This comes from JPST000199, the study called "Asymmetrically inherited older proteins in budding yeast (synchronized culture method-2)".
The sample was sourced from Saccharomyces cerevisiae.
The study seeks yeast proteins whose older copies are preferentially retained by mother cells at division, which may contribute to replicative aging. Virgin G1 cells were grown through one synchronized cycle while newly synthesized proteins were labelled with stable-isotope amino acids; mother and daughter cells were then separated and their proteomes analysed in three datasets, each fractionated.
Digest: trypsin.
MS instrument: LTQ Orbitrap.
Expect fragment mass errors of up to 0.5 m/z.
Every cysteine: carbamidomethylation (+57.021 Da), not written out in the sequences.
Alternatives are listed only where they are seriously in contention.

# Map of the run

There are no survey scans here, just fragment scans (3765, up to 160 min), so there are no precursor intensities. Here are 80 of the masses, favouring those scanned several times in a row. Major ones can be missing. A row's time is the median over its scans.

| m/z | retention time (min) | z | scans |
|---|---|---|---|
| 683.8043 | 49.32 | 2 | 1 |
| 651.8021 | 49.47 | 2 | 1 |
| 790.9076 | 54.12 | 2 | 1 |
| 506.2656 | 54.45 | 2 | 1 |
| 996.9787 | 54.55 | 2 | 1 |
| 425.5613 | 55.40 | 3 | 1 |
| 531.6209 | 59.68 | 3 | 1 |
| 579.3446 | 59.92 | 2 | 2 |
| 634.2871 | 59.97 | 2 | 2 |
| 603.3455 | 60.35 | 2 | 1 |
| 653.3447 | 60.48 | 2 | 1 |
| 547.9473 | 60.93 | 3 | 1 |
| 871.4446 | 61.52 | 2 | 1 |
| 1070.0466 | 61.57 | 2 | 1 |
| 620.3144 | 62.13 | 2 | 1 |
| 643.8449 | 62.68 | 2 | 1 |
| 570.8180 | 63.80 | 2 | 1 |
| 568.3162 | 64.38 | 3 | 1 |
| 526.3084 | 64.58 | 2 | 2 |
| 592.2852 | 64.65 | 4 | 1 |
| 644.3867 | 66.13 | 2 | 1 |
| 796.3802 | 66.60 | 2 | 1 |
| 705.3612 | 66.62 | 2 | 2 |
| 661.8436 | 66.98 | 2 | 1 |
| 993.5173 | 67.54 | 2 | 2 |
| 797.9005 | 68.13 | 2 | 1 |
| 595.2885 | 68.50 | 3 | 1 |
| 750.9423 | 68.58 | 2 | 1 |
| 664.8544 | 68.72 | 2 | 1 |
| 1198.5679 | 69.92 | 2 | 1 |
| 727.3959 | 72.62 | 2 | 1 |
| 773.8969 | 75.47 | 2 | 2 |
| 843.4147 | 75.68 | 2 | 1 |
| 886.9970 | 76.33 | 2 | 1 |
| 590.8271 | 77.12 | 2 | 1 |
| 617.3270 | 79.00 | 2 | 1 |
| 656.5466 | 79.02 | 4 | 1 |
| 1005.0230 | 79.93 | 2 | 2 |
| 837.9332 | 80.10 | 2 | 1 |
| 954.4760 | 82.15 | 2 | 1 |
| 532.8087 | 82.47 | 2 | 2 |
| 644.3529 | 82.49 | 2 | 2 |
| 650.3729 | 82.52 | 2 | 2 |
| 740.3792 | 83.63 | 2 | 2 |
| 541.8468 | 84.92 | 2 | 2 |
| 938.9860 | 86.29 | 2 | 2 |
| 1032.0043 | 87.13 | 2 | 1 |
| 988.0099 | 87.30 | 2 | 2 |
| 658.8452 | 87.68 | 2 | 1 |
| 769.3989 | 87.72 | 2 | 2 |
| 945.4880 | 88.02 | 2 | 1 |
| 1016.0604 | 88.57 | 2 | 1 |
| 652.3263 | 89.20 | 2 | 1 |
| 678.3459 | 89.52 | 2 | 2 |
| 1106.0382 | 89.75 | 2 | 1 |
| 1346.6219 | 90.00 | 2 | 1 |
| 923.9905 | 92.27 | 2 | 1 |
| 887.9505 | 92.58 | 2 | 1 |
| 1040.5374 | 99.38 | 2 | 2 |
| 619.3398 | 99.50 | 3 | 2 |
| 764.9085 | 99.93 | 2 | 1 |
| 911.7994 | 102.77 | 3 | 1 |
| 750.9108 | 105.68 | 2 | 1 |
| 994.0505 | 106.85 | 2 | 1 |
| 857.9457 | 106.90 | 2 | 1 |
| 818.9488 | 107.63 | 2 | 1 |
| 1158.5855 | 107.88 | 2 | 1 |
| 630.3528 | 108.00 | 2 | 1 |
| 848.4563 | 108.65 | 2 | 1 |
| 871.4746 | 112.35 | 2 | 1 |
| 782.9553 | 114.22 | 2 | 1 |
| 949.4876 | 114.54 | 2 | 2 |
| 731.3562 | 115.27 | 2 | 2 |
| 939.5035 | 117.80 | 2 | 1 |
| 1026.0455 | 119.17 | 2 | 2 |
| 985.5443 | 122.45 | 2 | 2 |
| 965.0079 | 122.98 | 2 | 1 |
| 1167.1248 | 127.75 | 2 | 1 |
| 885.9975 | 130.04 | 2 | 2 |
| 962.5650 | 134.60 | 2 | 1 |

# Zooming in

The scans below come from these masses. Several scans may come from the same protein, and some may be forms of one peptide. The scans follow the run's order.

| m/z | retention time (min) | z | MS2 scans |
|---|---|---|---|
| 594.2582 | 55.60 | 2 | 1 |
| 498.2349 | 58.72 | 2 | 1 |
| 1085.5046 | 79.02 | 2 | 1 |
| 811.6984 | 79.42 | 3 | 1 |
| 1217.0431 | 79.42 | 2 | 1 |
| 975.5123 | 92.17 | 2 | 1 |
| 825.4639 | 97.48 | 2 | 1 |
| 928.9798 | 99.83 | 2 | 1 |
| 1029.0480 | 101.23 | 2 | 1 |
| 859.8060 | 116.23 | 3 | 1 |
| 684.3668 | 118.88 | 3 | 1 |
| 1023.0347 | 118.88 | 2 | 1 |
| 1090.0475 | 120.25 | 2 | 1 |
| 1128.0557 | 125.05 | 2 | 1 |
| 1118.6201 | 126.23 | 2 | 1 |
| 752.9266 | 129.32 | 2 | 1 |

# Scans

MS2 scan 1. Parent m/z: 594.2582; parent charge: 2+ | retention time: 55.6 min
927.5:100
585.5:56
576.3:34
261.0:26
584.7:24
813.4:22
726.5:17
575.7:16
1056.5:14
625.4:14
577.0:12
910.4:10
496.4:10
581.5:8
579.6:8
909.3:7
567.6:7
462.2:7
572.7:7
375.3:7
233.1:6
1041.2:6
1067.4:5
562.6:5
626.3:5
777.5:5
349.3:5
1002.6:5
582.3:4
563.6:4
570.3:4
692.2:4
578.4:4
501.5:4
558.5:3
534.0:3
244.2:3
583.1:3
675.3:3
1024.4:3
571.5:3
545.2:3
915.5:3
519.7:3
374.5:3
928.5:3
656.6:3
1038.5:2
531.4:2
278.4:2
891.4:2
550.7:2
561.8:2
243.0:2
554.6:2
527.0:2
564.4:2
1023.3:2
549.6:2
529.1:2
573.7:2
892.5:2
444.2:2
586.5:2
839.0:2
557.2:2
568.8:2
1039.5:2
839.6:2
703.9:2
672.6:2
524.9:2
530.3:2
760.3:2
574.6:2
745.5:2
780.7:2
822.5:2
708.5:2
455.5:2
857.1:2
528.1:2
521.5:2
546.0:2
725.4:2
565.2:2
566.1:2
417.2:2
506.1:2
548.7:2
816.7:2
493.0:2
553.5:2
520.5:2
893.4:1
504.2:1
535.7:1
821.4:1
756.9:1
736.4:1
Leading candidate: MENSTEFAMK
Certainty: very strong
Source protein: General negative regulator of transcription subunit 1 (CDC39, P25655)
Annotated peaks: 233.1 a2; 261.0 b2; 349.3 y3; 375.3 b3; 462.2 b4; 496.4 y4; 545.2 b5-H2O; 585.5 precursor-H2O²⁺; 625.4 y5; 626.3 y5 isotope; 675.3 b6-NH3; 726.5 y6; 813.4 y7; 910.4 b8; 927.5 y8; 928.5 y8 isotope; 1024.4 b9-NH3; 1038.5 y9-H2O; 1056.5 y9

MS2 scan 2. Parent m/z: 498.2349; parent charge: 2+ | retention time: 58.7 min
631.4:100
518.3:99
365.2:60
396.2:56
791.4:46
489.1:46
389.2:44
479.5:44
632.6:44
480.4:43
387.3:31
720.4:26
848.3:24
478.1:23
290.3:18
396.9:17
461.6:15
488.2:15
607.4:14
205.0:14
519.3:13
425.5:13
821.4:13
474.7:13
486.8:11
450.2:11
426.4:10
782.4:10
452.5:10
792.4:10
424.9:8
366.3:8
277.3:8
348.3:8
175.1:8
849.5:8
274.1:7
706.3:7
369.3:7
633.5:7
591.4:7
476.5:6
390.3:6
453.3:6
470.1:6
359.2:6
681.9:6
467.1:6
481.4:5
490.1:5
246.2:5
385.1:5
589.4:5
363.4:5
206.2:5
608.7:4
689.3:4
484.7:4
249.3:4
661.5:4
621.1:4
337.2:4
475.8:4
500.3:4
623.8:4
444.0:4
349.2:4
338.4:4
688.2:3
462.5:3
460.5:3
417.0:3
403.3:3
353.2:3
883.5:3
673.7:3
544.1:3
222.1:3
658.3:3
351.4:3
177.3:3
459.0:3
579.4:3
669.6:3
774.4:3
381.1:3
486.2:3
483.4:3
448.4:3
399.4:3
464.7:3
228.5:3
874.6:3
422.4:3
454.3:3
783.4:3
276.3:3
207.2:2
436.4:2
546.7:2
Leading candidate: FGCLEVDR
Certainty: very strong
Source protein: UDP-N-acetylglucosamine pyrophosphorylase (QRI1, P43123)
Annotated peaks: 175.1 y1; 205.0 b2; 290.3 y2; 337.2 a3; 365.2 b3; 366.3 b3 isotope; 389.2 y3; 390.3 y3 isotope; 396.2 y6²⁺; 424.9 y7²⁺; 450.2 a4; 478.1 b4; 489.1 precursor-H2O²⁺; 500.3 y4-H2O; 518.3 y4; 519.3 y4 isotope; 607.4 b5; 631.4 y5; 632.6 y5 isotope; 706.3 b6; 791.4 y6; 792.4 y6 isotope; 821.4 b7; 848.3 y7

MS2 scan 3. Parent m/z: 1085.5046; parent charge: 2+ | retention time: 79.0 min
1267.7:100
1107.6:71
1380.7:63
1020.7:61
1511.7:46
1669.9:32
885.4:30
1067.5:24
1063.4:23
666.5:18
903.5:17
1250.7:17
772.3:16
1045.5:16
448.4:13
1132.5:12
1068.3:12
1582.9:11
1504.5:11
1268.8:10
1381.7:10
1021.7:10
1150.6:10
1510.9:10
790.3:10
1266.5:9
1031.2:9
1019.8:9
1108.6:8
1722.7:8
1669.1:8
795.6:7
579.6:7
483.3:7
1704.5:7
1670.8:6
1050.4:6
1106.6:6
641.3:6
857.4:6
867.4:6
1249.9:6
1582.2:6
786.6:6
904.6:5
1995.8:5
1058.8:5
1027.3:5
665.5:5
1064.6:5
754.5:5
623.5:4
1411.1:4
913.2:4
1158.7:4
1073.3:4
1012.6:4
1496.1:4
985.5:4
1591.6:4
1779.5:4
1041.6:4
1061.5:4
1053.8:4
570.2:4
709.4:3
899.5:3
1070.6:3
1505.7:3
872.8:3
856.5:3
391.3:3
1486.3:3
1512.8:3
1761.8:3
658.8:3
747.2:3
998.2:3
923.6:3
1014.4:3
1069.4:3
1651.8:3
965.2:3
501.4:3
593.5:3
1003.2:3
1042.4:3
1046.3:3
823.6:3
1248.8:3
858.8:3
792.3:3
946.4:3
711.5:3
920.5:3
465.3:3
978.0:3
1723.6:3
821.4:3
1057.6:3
Leading candidate: AGSEGVSAMICSPQESMGPLR[Label:13C(6)]
Certainty: very strong
Source protein: ATP-dependent RNA helicase MAK5 (MAK5, P38112)
Annotated peaks: 391.3 y3; 448.4 y4; 483.3 b6-H2O; 501.4 b6; 570.2 b7-H2O; 579.6 y5; 641.3 b8-H2O; 666.5 y6; 772.3 b9-H2O; 790.3 b9; 795.6 y7; 885.4 b10-H2O or y16²⁺; 903.5 b10; 904.6 b10 isotope; 923.6 y8; 978.0 y18²⁺; 1020.7 y9; 1045.5 b11-H2O; 1063.4 b11; 1107.6 y10; 1108.6 y10 isotope; 1132.5 b12-H2O; 1150.6 b12; 1250.7 y11-NH3; 1267.7 y11; 1268.8 y11 isotope; 1380.7 y12; 1381.7 y12 isotope; 1504.5 b15; 1505.7 b15 isotope; 1511.7 y13; 1512.8 y13 isotope; 1582.9 y14; 1591.6 b16; 1651.8 y15-H2O; 1669.9 y15; 1670.8 y15 isotope; 1722.7 b17; 1723.6 b17 isotope; 1761.8 b18-H2O

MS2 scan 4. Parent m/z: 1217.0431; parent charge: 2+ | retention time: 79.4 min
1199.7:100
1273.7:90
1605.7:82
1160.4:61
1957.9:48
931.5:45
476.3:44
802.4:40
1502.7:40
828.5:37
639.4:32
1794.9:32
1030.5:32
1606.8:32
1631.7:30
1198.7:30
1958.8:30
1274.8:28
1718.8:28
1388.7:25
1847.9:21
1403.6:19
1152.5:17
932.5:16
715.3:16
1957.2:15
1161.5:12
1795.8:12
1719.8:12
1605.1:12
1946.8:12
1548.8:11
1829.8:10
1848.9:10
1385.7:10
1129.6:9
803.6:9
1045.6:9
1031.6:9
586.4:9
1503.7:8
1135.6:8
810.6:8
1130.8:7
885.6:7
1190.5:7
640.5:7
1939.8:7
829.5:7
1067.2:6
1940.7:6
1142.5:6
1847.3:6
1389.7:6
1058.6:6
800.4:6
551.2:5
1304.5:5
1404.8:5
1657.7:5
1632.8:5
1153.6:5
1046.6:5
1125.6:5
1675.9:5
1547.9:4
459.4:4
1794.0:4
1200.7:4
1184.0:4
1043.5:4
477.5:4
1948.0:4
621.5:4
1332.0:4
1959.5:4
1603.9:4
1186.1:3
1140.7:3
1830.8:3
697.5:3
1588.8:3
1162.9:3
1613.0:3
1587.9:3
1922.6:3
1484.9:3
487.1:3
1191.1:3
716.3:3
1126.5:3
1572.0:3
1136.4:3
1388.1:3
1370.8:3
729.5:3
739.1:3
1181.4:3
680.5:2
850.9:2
Leading candidate: YHGEVEIGCDGSVVEYYPGFR
Certainty: very strong
Source protein: Glucokinase-1 (GLK1, P17709)
Annotated peaks: 476.3 y4; 477.5 y4 isotope; 487.1 b4; 586.4 b5; 639.4 y5; 640.5 y5 isotope; 715.3 b6; 716.3 b6 isotope; 800.4 a7; 802.4 y6; 803.6 y6 isotope; 828.5 b7; 829.5 b7 isotope; 931.5 y7; 932.5 y7 isotope; 1030.5 y8; 1031.6 y8 isotope; 1045.6 b9; 1046.6 b9 isotope; 1067.2 y19²⁺; 1129.6 y9; 1130.8 y9 isotope; 1135.6 y20²⁺; 1142.5 b10-H2O; 1160.4 b10; 1161.5 b10 isotope; 1273.7 y11; 1274.8 y11 isotope; 1304.5 b12; 1385.7 b13-H2O; 1388.7 y12; 1389.7 y12 isotope; 1403.6 b13; 1404.8 b13 isotope; 1502.7 b14; 1503.7 b14 isotope; 1548.8 y13; 1605.7 y14; 1606.8 y14 isotope; 1631.7 b15; 1632.8 b15 isotope; 1718.8 y15; 1719.8 y15 isotope; 1794.9 b16; 1795.8 b16 isotope; 1829.8 y16-H2O; 1847.9 y16; 1848.9 y16 isotope; 1946.8 y17; 1957.9 b17; 1958.8 b17 isotope

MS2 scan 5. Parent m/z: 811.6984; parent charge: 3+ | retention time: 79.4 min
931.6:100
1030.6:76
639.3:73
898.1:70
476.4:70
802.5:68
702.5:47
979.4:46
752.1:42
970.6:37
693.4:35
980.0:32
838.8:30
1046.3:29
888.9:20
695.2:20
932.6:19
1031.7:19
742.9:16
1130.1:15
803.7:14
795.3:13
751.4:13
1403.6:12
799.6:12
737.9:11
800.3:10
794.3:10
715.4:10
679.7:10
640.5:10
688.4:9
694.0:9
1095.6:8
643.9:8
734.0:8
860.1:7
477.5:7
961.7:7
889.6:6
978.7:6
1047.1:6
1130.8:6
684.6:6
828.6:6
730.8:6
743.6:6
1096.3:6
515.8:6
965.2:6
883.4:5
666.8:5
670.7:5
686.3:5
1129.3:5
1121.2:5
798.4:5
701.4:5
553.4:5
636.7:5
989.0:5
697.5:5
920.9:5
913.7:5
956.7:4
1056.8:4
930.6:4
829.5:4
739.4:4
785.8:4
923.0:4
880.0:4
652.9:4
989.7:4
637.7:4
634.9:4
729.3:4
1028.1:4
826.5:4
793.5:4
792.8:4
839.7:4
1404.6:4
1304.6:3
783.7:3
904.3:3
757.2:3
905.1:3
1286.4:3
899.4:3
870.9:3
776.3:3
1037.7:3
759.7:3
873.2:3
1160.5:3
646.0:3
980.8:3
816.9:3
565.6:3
The same neutral mass as scan 4, in a different charge state and at about the same time. The peaks in common include scan 4's b10, b12, b13, y4, y5, y6, y7 and y8.
Leading candidate: YHGEVEIGCDGSVVEYYPGFR
Certainty: very strong
Source protein: Glucokinase-1 (GLK1, P17709)
Annotated peaks: 476.4 y4; 477.5 y4 isotope; 639.3 y5; 640.5 y5 isotope; 643.9 b12-H2O²⁺; 693.4 b13-H2O²⁺; 695.2 y12²⁺; 702.5 b13²⁺; 715.4 b6; 742.9 b14-H2O²⁺; 752.1 b14²⁺; 802.5 y6; 828.6 b7; 860.1 y15²⁺; 888.9 b16-H2O²⁺; 898.1 b16²⁺; 931.6 y7; 932.6 y7 isotope; 970.6 b17-H2O²⁺; 979.4 b17²⁺; 1030.6 y8; 1031.7 y8 isotope; 1130.1 b20²⁺; 1160.5 b10; 1304.6 b12; 1403.6 b13; 1404.6 b13 isotope

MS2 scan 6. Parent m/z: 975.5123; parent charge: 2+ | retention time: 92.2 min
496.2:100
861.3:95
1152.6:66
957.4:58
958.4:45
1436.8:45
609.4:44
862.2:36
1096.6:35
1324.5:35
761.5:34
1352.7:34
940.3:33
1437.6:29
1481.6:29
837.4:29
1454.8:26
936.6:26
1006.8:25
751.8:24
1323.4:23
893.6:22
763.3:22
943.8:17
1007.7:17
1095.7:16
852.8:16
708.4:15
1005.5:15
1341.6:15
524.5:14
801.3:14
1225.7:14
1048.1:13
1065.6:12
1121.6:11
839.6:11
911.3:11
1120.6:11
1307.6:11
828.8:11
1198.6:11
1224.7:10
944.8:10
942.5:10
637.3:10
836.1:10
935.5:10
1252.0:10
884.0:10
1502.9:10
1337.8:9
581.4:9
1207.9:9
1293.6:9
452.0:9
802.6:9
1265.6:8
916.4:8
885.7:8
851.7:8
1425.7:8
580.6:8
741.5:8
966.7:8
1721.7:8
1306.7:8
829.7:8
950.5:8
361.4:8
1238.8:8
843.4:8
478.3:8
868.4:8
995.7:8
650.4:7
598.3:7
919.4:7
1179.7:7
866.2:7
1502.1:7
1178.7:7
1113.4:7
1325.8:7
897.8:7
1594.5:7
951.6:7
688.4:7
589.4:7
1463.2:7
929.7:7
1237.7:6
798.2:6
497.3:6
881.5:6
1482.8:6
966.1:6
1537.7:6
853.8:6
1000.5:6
Leading candidate: QNLIESISEVEVLPHDK
Certainty: very strong
Source protein: Protein phosphatase 1 regulatory subunit SDS22 (SDS22, P36047)
Annotated peaks: 478.3 y4-H2O; 496.2 y4; 497.3 y4 isotope; 581.4 b5-NH3; 598.3 b5; 609.4 y5; 708.4 y6; 741.5 y13²⁺; 837.4 y7; 868.4 b8-NH3; 936.6 y8; 966.7 precursor-H2O²⁺; 1065.6 y9; 1096.6 b10-NH3; 1152.6 y10; 1224.7 b11-H2O; 1265.6 y11; 1341.6 b12; 1352.7 y12; 1436.8 b13-H2O; 1454.8 b13; 1481.6 y13; 1482.8 y13 isotope

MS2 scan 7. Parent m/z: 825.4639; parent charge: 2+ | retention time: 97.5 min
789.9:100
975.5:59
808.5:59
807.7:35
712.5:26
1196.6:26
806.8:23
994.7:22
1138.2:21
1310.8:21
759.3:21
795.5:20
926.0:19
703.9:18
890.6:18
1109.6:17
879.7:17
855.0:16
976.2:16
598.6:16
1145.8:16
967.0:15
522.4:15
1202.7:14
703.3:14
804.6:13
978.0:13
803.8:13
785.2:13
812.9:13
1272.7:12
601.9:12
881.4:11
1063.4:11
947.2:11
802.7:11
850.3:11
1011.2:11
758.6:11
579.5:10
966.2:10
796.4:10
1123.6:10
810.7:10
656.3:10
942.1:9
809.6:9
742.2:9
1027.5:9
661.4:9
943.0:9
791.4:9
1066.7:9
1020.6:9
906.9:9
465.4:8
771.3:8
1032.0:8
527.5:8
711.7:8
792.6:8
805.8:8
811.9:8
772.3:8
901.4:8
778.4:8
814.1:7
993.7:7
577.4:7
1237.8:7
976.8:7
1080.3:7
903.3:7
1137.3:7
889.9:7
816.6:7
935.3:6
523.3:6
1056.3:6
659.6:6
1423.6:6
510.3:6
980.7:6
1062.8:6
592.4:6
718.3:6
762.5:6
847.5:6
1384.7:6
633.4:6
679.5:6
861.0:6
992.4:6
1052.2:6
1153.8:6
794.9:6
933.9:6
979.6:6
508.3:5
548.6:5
Leading candidate: IIINSDDAPIANFLK[Label:13C(6)]
Certainty: very strong
Source protein: General negative regulator of transcription subunit 1 (CDC39, P25655)
Annotated peaks: 527.5 y4; 598.6 y5; 656.3 b6 or y12²⁺; 711.7 y6; 712.5 y13²⁺; 771.3 b7; 808.5 y7; 809.6 y7 isotope; 816.6 precursor-H2O²⁺; 879.7 y8; 994.7 y9; 1109.6 y10; 1123.6 b11; 1196.6 y11; 1237.8 b12; 1310.8 y12; 1384.7 b13

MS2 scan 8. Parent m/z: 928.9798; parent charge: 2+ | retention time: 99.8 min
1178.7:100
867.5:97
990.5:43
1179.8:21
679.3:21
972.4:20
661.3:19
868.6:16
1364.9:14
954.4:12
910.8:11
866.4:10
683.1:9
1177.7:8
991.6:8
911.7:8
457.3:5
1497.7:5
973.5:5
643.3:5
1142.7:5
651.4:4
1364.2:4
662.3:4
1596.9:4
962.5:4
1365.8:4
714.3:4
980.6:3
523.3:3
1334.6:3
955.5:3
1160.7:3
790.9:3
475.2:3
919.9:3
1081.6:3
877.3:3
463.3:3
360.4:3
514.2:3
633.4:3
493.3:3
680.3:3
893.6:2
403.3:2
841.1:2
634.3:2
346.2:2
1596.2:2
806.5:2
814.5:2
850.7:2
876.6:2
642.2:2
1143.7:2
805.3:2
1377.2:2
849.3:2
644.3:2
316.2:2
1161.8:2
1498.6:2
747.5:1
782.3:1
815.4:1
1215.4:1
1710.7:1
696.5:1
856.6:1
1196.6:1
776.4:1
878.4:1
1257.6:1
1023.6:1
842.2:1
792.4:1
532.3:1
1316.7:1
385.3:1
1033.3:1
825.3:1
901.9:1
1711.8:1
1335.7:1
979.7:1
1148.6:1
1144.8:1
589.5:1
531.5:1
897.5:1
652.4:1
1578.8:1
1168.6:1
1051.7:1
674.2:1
Leading candidate: EFSEWPTIPQLYVNK[Label:13C(6)]
Certainty: very strong
Source protein: Monothiol glutaredoxin-5, mitochondrial (GRX5, Q02784)
Annotated peaks: 346.2 b3-H2O; 475.2 b4-H2O; 493.3 b4; 651.4 a5; 661.3 b5-H2O; 662.3 b5-H2O isotope; 679.3 b5; 680.3 b5 isotope; 683.1 y11²⁺; 790.9 y13²⁺; 867.5 y7; 868.6 y7 isotope; 877.3 b7; 878.4 b7 isotope; 919.9 precursor-H2O²⁺; 962.5 a8; 972.4 b8-H2O; 973.5 b8-H2O isotope; 980.6 y8; 990.5 b8; 991.6 b8 isotope; 1081.6 y9; 1160.7 y10-H2O; 1161.8 y10-H2O isotope; 1178.7 y10; 1179.8 y10 isotope; 1364.9 y11; 1365.8 y11 isotope

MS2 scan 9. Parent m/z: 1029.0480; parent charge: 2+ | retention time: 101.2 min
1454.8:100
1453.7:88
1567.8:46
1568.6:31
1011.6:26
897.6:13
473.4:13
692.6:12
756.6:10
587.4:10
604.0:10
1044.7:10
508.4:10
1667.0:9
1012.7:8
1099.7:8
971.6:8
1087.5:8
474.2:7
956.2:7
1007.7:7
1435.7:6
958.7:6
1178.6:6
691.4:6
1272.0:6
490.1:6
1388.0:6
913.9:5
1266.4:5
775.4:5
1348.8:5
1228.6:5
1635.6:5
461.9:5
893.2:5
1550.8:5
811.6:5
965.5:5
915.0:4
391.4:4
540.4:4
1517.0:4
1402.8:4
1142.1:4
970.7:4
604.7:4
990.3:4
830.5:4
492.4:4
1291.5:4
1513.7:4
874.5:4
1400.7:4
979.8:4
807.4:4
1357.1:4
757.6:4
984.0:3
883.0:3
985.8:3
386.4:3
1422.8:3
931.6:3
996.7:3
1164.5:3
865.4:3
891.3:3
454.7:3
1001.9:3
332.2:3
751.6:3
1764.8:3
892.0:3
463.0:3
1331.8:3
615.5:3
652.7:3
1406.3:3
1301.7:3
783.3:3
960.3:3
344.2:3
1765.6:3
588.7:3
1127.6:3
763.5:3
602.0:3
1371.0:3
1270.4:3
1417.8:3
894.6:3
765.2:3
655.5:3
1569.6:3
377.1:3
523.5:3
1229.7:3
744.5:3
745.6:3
Leading candidate: YINVNPQEETITFLIEK[Label:13C(6)]
Certainty: very strong
Source protein: Proteasome component ECM29 (ECM29, P38737)
Annotated peaks: 391.4 b3; 473.4 b4-NH3; 508.4 y4; 587.4 b5-NH3; 604.0 b5; 655.5 y5; 756.6 y6; 757.6 y6 isotope; 958.7 b8; 970.7 y8; 1087.5 b9; 1099.7 y9; 1228.6 y10; 1229.7 y10 isotope; 1301.7 b11; 1402.8 b12; 1435.7 y12-H2O; 1453.7 y12; 1454.8 y12 isotope; 1550.8 y13-NH3; 1567.8 y13; 1568.6 y13 isotope; 1667.0 y14

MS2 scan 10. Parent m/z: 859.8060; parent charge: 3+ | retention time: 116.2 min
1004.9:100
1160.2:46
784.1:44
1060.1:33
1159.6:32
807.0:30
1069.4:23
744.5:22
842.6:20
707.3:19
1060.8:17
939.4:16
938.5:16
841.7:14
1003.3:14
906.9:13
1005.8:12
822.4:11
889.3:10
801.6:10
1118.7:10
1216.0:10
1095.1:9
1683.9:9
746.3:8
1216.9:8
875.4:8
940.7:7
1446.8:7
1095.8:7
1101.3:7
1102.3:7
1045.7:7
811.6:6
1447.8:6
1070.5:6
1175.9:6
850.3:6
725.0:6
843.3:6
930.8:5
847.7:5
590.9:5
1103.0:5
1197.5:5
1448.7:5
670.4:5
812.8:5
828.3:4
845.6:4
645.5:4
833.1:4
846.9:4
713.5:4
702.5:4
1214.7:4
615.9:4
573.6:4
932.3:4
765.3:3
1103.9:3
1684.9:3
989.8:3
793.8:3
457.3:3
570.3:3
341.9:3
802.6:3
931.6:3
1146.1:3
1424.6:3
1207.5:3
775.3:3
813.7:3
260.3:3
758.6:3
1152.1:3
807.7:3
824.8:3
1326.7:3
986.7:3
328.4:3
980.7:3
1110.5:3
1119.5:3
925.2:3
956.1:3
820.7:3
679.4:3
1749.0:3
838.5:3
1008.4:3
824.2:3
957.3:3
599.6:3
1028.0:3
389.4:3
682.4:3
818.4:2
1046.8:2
Leading candidate: IDLVEPVKPFIEQMHVELAELK
Certainty: very strong
Source protein: Alpha N-terminal protein methyltransferase 1 (TAE1, P38340)
Annotated peaks: 260.3 y2; 389.4 y3; 570.3 b5; 702.5 y6; 746.3 y19³⁺ or b13-H2O²⁺; 784.1 y20³⁺; 801.6 y7; 802.6 y7 isotope; 820.7 b14²⁺; 822.4 y21³⁺; 842.6 y14²⁺; 889.3 b15²⁺; 906.9 y15²⁺; 938.5 y8 or b16²⁺; 956.1 y16²⁺; 1003.3 b17²⁺; 1004.9 y17²⁺; 1060.1 b18²⁺; 1069.4 y9 or y18²⁺; 1095.1 b19²⁺; 1118.7 y19²⁺; 1159.6 b20²⁺; 1216.0 b21²⁺; 1326.7 y11; 1683.9 y14; 1684.9 y14 isotope

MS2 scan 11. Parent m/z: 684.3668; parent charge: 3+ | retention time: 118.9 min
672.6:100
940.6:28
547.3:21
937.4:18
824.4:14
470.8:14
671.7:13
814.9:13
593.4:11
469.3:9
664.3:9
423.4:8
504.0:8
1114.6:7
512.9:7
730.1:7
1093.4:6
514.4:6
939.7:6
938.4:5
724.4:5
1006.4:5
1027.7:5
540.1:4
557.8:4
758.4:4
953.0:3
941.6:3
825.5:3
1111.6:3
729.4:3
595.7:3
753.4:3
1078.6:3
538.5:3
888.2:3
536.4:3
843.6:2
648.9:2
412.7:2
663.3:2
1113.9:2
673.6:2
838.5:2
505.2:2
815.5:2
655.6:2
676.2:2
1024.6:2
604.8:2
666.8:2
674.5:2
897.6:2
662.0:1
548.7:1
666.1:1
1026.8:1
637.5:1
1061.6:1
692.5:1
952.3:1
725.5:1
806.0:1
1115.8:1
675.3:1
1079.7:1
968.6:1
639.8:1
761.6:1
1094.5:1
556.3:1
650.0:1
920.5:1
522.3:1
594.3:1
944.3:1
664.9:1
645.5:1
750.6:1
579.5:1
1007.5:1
Leading candidate: VPANEIEAISSPLMGIFEK[Label:13C(6)]
Certainty: strong
Source protein: Rab GDP-dissociation inhibitor (GDI1, P39958)
Annotated peaks: 469.3 b9²⁺; 470.8 y8²⁺; 504.0 b10-H2O²⁺; 512.9 b10²⁺; 514.4 y9²⁺; 547.3 b11-H2O²⁺; 557.8 y10²⁺; 753.4 b7; 824.4 b8; 843.6 y7; 937.4 b9; 938.4 b9 isotope; 940.6 y8; 941.6 y8 isotope; 1027.7 y9; 1111.6 b11; 1114.6 y10; 1115.8 y10 isotope

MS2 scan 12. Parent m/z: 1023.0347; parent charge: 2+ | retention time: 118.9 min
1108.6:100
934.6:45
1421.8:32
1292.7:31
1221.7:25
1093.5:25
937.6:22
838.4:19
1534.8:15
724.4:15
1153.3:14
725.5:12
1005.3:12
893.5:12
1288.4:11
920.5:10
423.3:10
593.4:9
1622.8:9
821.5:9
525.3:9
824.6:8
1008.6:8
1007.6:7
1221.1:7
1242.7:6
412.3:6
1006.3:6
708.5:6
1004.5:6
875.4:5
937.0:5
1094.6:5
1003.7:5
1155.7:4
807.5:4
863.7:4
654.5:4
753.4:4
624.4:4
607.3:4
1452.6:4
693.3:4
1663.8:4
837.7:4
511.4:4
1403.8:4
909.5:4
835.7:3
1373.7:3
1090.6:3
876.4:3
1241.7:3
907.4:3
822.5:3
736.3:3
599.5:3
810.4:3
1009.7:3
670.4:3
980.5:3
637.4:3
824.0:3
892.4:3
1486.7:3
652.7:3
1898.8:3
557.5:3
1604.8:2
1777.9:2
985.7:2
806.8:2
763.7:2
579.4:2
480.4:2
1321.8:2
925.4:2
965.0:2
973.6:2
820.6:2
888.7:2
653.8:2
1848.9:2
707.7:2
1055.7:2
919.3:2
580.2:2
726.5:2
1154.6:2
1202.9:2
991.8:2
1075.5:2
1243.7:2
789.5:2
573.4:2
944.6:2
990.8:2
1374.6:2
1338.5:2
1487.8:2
Compared with scan 11, the neutral mass is about 6.02 Da lighter. Recurring here: that scan's b7 and b9. Shifted by that mass: that scan's y8 to 934.6, y10 to 1108.6.
Leading candidate: VPANEIEAISSPLMGIFEK
Certainty: very strong
Source protein: Rab GDP-dissociation inhibitor (GDI1, P39958)
Annotated peaks: 423.3 y3; 593.4 y5; 607.3 b6-NH3; 624.4 b6; 724.4 y6; 736.3 b7-NH3; 753.4 b7; 807.5 b8-NH3; 909.5 a9; 920.5 b9-NH3; 934.6 y8; 937.6 b9; 973.6 y18²⁺; 1004.5 y9-NH3; 1007.6 b10-NH3; 1090.6 y10-H2O; 1093.5 b11-H2O; 1108.6 y10; 1221.7 y11; 1292.7 y12; 1321.8 b13; 1403.8 y13-H2O; 1421.8 y13; 1534.8 y14; 1622.8 b16; 1777.9 y16; 1848.9 y17

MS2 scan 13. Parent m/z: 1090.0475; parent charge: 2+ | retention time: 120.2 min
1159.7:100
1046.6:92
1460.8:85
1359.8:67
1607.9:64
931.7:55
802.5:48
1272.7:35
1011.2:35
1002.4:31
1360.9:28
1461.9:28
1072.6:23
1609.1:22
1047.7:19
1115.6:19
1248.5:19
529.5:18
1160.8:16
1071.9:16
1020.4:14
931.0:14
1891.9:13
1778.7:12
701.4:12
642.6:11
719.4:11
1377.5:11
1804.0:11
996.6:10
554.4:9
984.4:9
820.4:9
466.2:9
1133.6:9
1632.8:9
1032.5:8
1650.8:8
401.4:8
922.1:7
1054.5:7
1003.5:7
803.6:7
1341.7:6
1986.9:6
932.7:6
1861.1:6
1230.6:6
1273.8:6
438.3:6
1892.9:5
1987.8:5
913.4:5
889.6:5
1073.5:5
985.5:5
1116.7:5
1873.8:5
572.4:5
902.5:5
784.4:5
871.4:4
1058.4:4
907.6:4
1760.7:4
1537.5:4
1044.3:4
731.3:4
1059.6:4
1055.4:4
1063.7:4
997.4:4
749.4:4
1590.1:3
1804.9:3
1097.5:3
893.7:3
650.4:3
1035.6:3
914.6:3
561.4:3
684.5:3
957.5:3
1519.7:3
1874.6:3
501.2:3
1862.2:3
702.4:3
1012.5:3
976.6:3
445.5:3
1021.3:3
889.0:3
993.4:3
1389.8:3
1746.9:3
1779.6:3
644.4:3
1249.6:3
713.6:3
Leading candidate: ASCGPVFTSIIDECLQILR
Certainty: very strong
Source protein: 2-dehydropantoate 2-reductase (PAN5, P38787)
Annotated peaks: 401.4 y3; 529.5 y4; 554.4 b6-H2O; 572.4 b6; 642.6 y5; 701.4 b7-H2O; 702.4 b7-H2O isotope; 719.4 b7; 784.4 y6-H2O; 802.5 y6; 803.6 y6 isotope; 820.4 b8; 902.5 y15²⁺; 907.6 b9; 931.0 y16²⁺; 931.7 y7; 932.7 y7 isotope; 1002.4 b10-H2O or y17-H2O²⁺; 1011.2 y17²⁺; 1020.4 b10; 1021.3 b10 isotope; 1046.6 y8; 1047.7 y8 isotope; 1054.5 y18²⁺; 1115.6 b11-H2O; 1116.7 b11-H2O isotope; 1133.6 b11; 1159.7 y9; 1160.8 y9 isotope; 1230.6 b12-H2O; 1248.5 b12; 1249.6 b12 isotope; 1272.7 y10; 1273.8 y10 isotope; 1341.7 y11-H2O; 1359.8 y11; 1360.9 y11 isotope; 1377.5 b13; 1460.8 y12; 1461.9 y12 isotope; 1519.7 b14-H2O; 1537.5 b14; 1607.9 y13; 1609.1 y13 isotope; 1632.8 b15-H2O; 1650.8 b15; 1760.7 b16-H2O; 1778.7 b16; 1779.6 b16 isotope; 1804.0 y15; 1804.9 y15 isotope; 1861.1 y16; 1862.2 y16 isotope; 1873.8 b17-H2O; 1874.6 b17-H2O isotope; 1891.9 b17; 1892.9 b17 isotope; 1986.9 b18-H2O; 1987.8 b18-H2O isotope

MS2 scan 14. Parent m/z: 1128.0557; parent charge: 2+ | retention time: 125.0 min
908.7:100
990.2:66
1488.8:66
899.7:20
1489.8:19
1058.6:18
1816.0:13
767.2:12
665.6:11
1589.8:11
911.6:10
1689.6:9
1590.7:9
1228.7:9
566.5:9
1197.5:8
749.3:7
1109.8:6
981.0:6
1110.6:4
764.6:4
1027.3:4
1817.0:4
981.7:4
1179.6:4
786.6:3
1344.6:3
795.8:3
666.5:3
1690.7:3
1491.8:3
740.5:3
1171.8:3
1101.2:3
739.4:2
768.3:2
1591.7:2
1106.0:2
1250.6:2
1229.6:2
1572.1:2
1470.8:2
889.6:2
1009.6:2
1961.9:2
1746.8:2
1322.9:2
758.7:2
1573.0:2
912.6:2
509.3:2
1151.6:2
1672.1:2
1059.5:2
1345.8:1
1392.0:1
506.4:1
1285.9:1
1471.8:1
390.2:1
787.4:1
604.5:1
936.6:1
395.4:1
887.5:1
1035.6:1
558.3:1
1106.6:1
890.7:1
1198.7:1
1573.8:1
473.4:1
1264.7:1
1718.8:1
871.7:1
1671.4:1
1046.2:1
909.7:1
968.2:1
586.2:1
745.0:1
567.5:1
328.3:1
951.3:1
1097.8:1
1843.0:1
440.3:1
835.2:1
Leading candidate: FEYPETPYGIFFVVGNTFK
Certainty: very strong
Source protein: NAD-specific glutamate dehydrogenase (GDH2, P33327)
Annotated peaks: 566.5 y5; 567.5 y5 isotope; 665.6 y6; 739.4 a6; 749.3 b6-H2O; 764.6 y7; 767.2 b6; 768.3 b6 isotope; 786.6 y14-H2O²⁺; 899.7 y16-H2O²⁺; 908.7 y16²⁺; 911.6 y8; 912.6 y8 isotope; 981.0 y17-H2O²⁺; 990.2 y17²⁺; 1027.3 b8; 1058.6 y9; 1059.5 y9 isotope; 1171.8 y10; 1179.6 b10-H2O; 1197.5 b10; 1198.7 b10 isotope; 1228.7 y11; 1229.6 y11 isotope; 1344.6 b11; 1470.8 y13-H2O; 1488.8 y13; 1489.8 y13 isotope; 1491.8 b12; 1589.8 y14; 1689.6 b14; 1690.7 b14 isotope; 1816.0 y16; 1817.0 y16 isotope

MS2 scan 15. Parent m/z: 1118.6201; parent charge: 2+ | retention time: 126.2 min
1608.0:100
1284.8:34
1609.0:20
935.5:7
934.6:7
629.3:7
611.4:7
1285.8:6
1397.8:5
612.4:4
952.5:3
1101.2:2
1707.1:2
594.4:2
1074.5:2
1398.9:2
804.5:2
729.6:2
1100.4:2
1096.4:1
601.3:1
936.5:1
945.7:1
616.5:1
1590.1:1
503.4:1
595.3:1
Leading candidate: WQNTVPLLPIETDILSQLR
Certainty: very strong
Source protein: ATP-dependent RNA helicase MAK5 (MAK5, P38112)
Annotated peaks: 503.4 y4; 611.4 b5-H2O; 629.3 b5; 934.6 b8-H2O; 935.5 b8-NH3; 936.5 b8-NH3 isotope; 945.7 y8; 952.5 b8; 1284.8 y11; 1285.8 y11 isotope; 1397.8 y12; 1398.9 y12 isotope; 1608.0 y14; 1609.0 y14 isotope; 1707.1 y15

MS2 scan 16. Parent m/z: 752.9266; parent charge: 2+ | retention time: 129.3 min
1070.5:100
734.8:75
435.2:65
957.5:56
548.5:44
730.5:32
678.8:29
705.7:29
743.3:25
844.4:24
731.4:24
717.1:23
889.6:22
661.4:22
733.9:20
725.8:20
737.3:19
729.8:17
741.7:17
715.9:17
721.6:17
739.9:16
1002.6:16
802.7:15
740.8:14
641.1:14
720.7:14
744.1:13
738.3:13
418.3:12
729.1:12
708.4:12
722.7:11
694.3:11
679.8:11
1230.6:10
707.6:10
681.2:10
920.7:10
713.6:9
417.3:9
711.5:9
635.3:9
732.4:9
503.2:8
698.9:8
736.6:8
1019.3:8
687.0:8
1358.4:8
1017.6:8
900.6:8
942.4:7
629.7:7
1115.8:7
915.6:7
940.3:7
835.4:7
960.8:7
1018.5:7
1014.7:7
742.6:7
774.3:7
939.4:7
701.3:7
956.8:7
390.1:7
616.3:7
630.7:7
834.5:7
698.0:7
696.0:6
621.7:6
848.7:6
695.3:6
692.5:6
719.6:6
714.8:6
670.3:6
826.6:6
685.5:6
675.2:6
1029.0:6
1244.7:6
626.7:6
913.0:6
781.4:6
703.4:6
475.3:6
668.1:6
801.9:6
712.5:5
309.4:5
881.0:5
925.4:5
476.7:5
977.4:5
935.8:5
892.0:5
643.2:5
Leading candidate: LFEILDLLLCQK
Certainty: very strong
Source protein: Protein MSN5 (MSN5, P52918)
Annotated peaks: 390.1 b3; 417.3 y3-H2O; 435.2 y3; 475.3 a4; 503.2 b4; 548.5 y4; 616.3 b5; 661.4 y5; 774.3 y6; 844.4 b7; 889.6 y7; 957.5 b8; 1002.6 y8; 1070.5 b9; 1115.8 y9; 1230.6 b10; 1244.7 y10

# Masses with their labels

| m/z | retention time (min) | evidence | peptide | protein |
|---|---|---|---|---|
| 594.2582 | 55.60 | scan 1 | MENSTEFAMK | CDC39 |
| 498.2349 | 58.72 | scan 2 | FGCLEVDR | QRI1 |
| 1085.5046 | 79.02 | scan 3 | AGSEGVSAMICSPQESMGPLR[Label:13C(6)] | MAK5 |
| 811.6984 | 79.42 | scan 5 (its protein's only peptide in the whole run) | YHGEVEIGCDGSVVEYYPGFR | GLK1 (rests on one peptide) |
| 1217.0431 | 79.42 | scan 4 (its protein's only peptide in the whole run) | YHGEVEIGCDGSVVEYYPGFR | GLK1 (rests on one peptide) |
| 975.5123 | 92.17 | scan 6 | QNLIESISEVEVLPHDK | SDS22 |
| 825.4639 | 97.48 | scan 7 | IIINSDDAPIANFLK[Label:13C(6)] | CDC39 |
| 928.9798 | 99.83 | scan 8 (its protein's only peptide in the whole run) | EFSEWPTIPQLYVNK[Label:13C(6)] | GRX5 (rests on one peptide) |
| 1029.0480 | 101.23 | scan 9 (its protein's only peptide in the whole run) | YINVNPQEETITFLIEK[Label:13C(6)] | ECM29 (rests on one peptide) |
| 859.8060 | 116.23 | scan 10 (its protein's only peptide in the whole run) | IDLVEPVKPFIEQMHVELAELK | TAE1 (rests on one peptide) |
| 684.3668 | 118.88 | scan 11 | VPANEIEAISSPLMGIFEK[Label:13C(6)] | GDI1 |
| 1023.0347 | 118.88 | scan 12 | VPANEIEAISSPLMGIFEK | GDI1 |
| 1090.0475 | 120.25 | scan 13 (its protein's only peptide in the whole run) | ASCGPVFTSIIDECLQILR | PAN5 (rests on one peptide) |
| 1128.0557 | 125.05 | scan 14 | FEYPETPYGIFFVVGNTFK | GDH2 |
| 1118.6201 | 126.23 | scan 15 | WQNTVPLLPIETDILSQLR | MAK5 |
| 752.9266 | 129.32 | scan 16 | LFEILDLLLCQK | MSN5 |

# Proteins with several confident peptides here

- Scans 1 and 7: 2 peptides of General negative regulator of transcription subunit 1 (CDC39, P25655). These scans cover residues 446-460 and 1503-1512 of its 2108 residues.
- Scans 3 and 15: 2 peptides of ATP-dependent RNA helicase MAK5 (MAK5, P38112). These scans cover residues 573-593 and 621-639 of its 773 residues.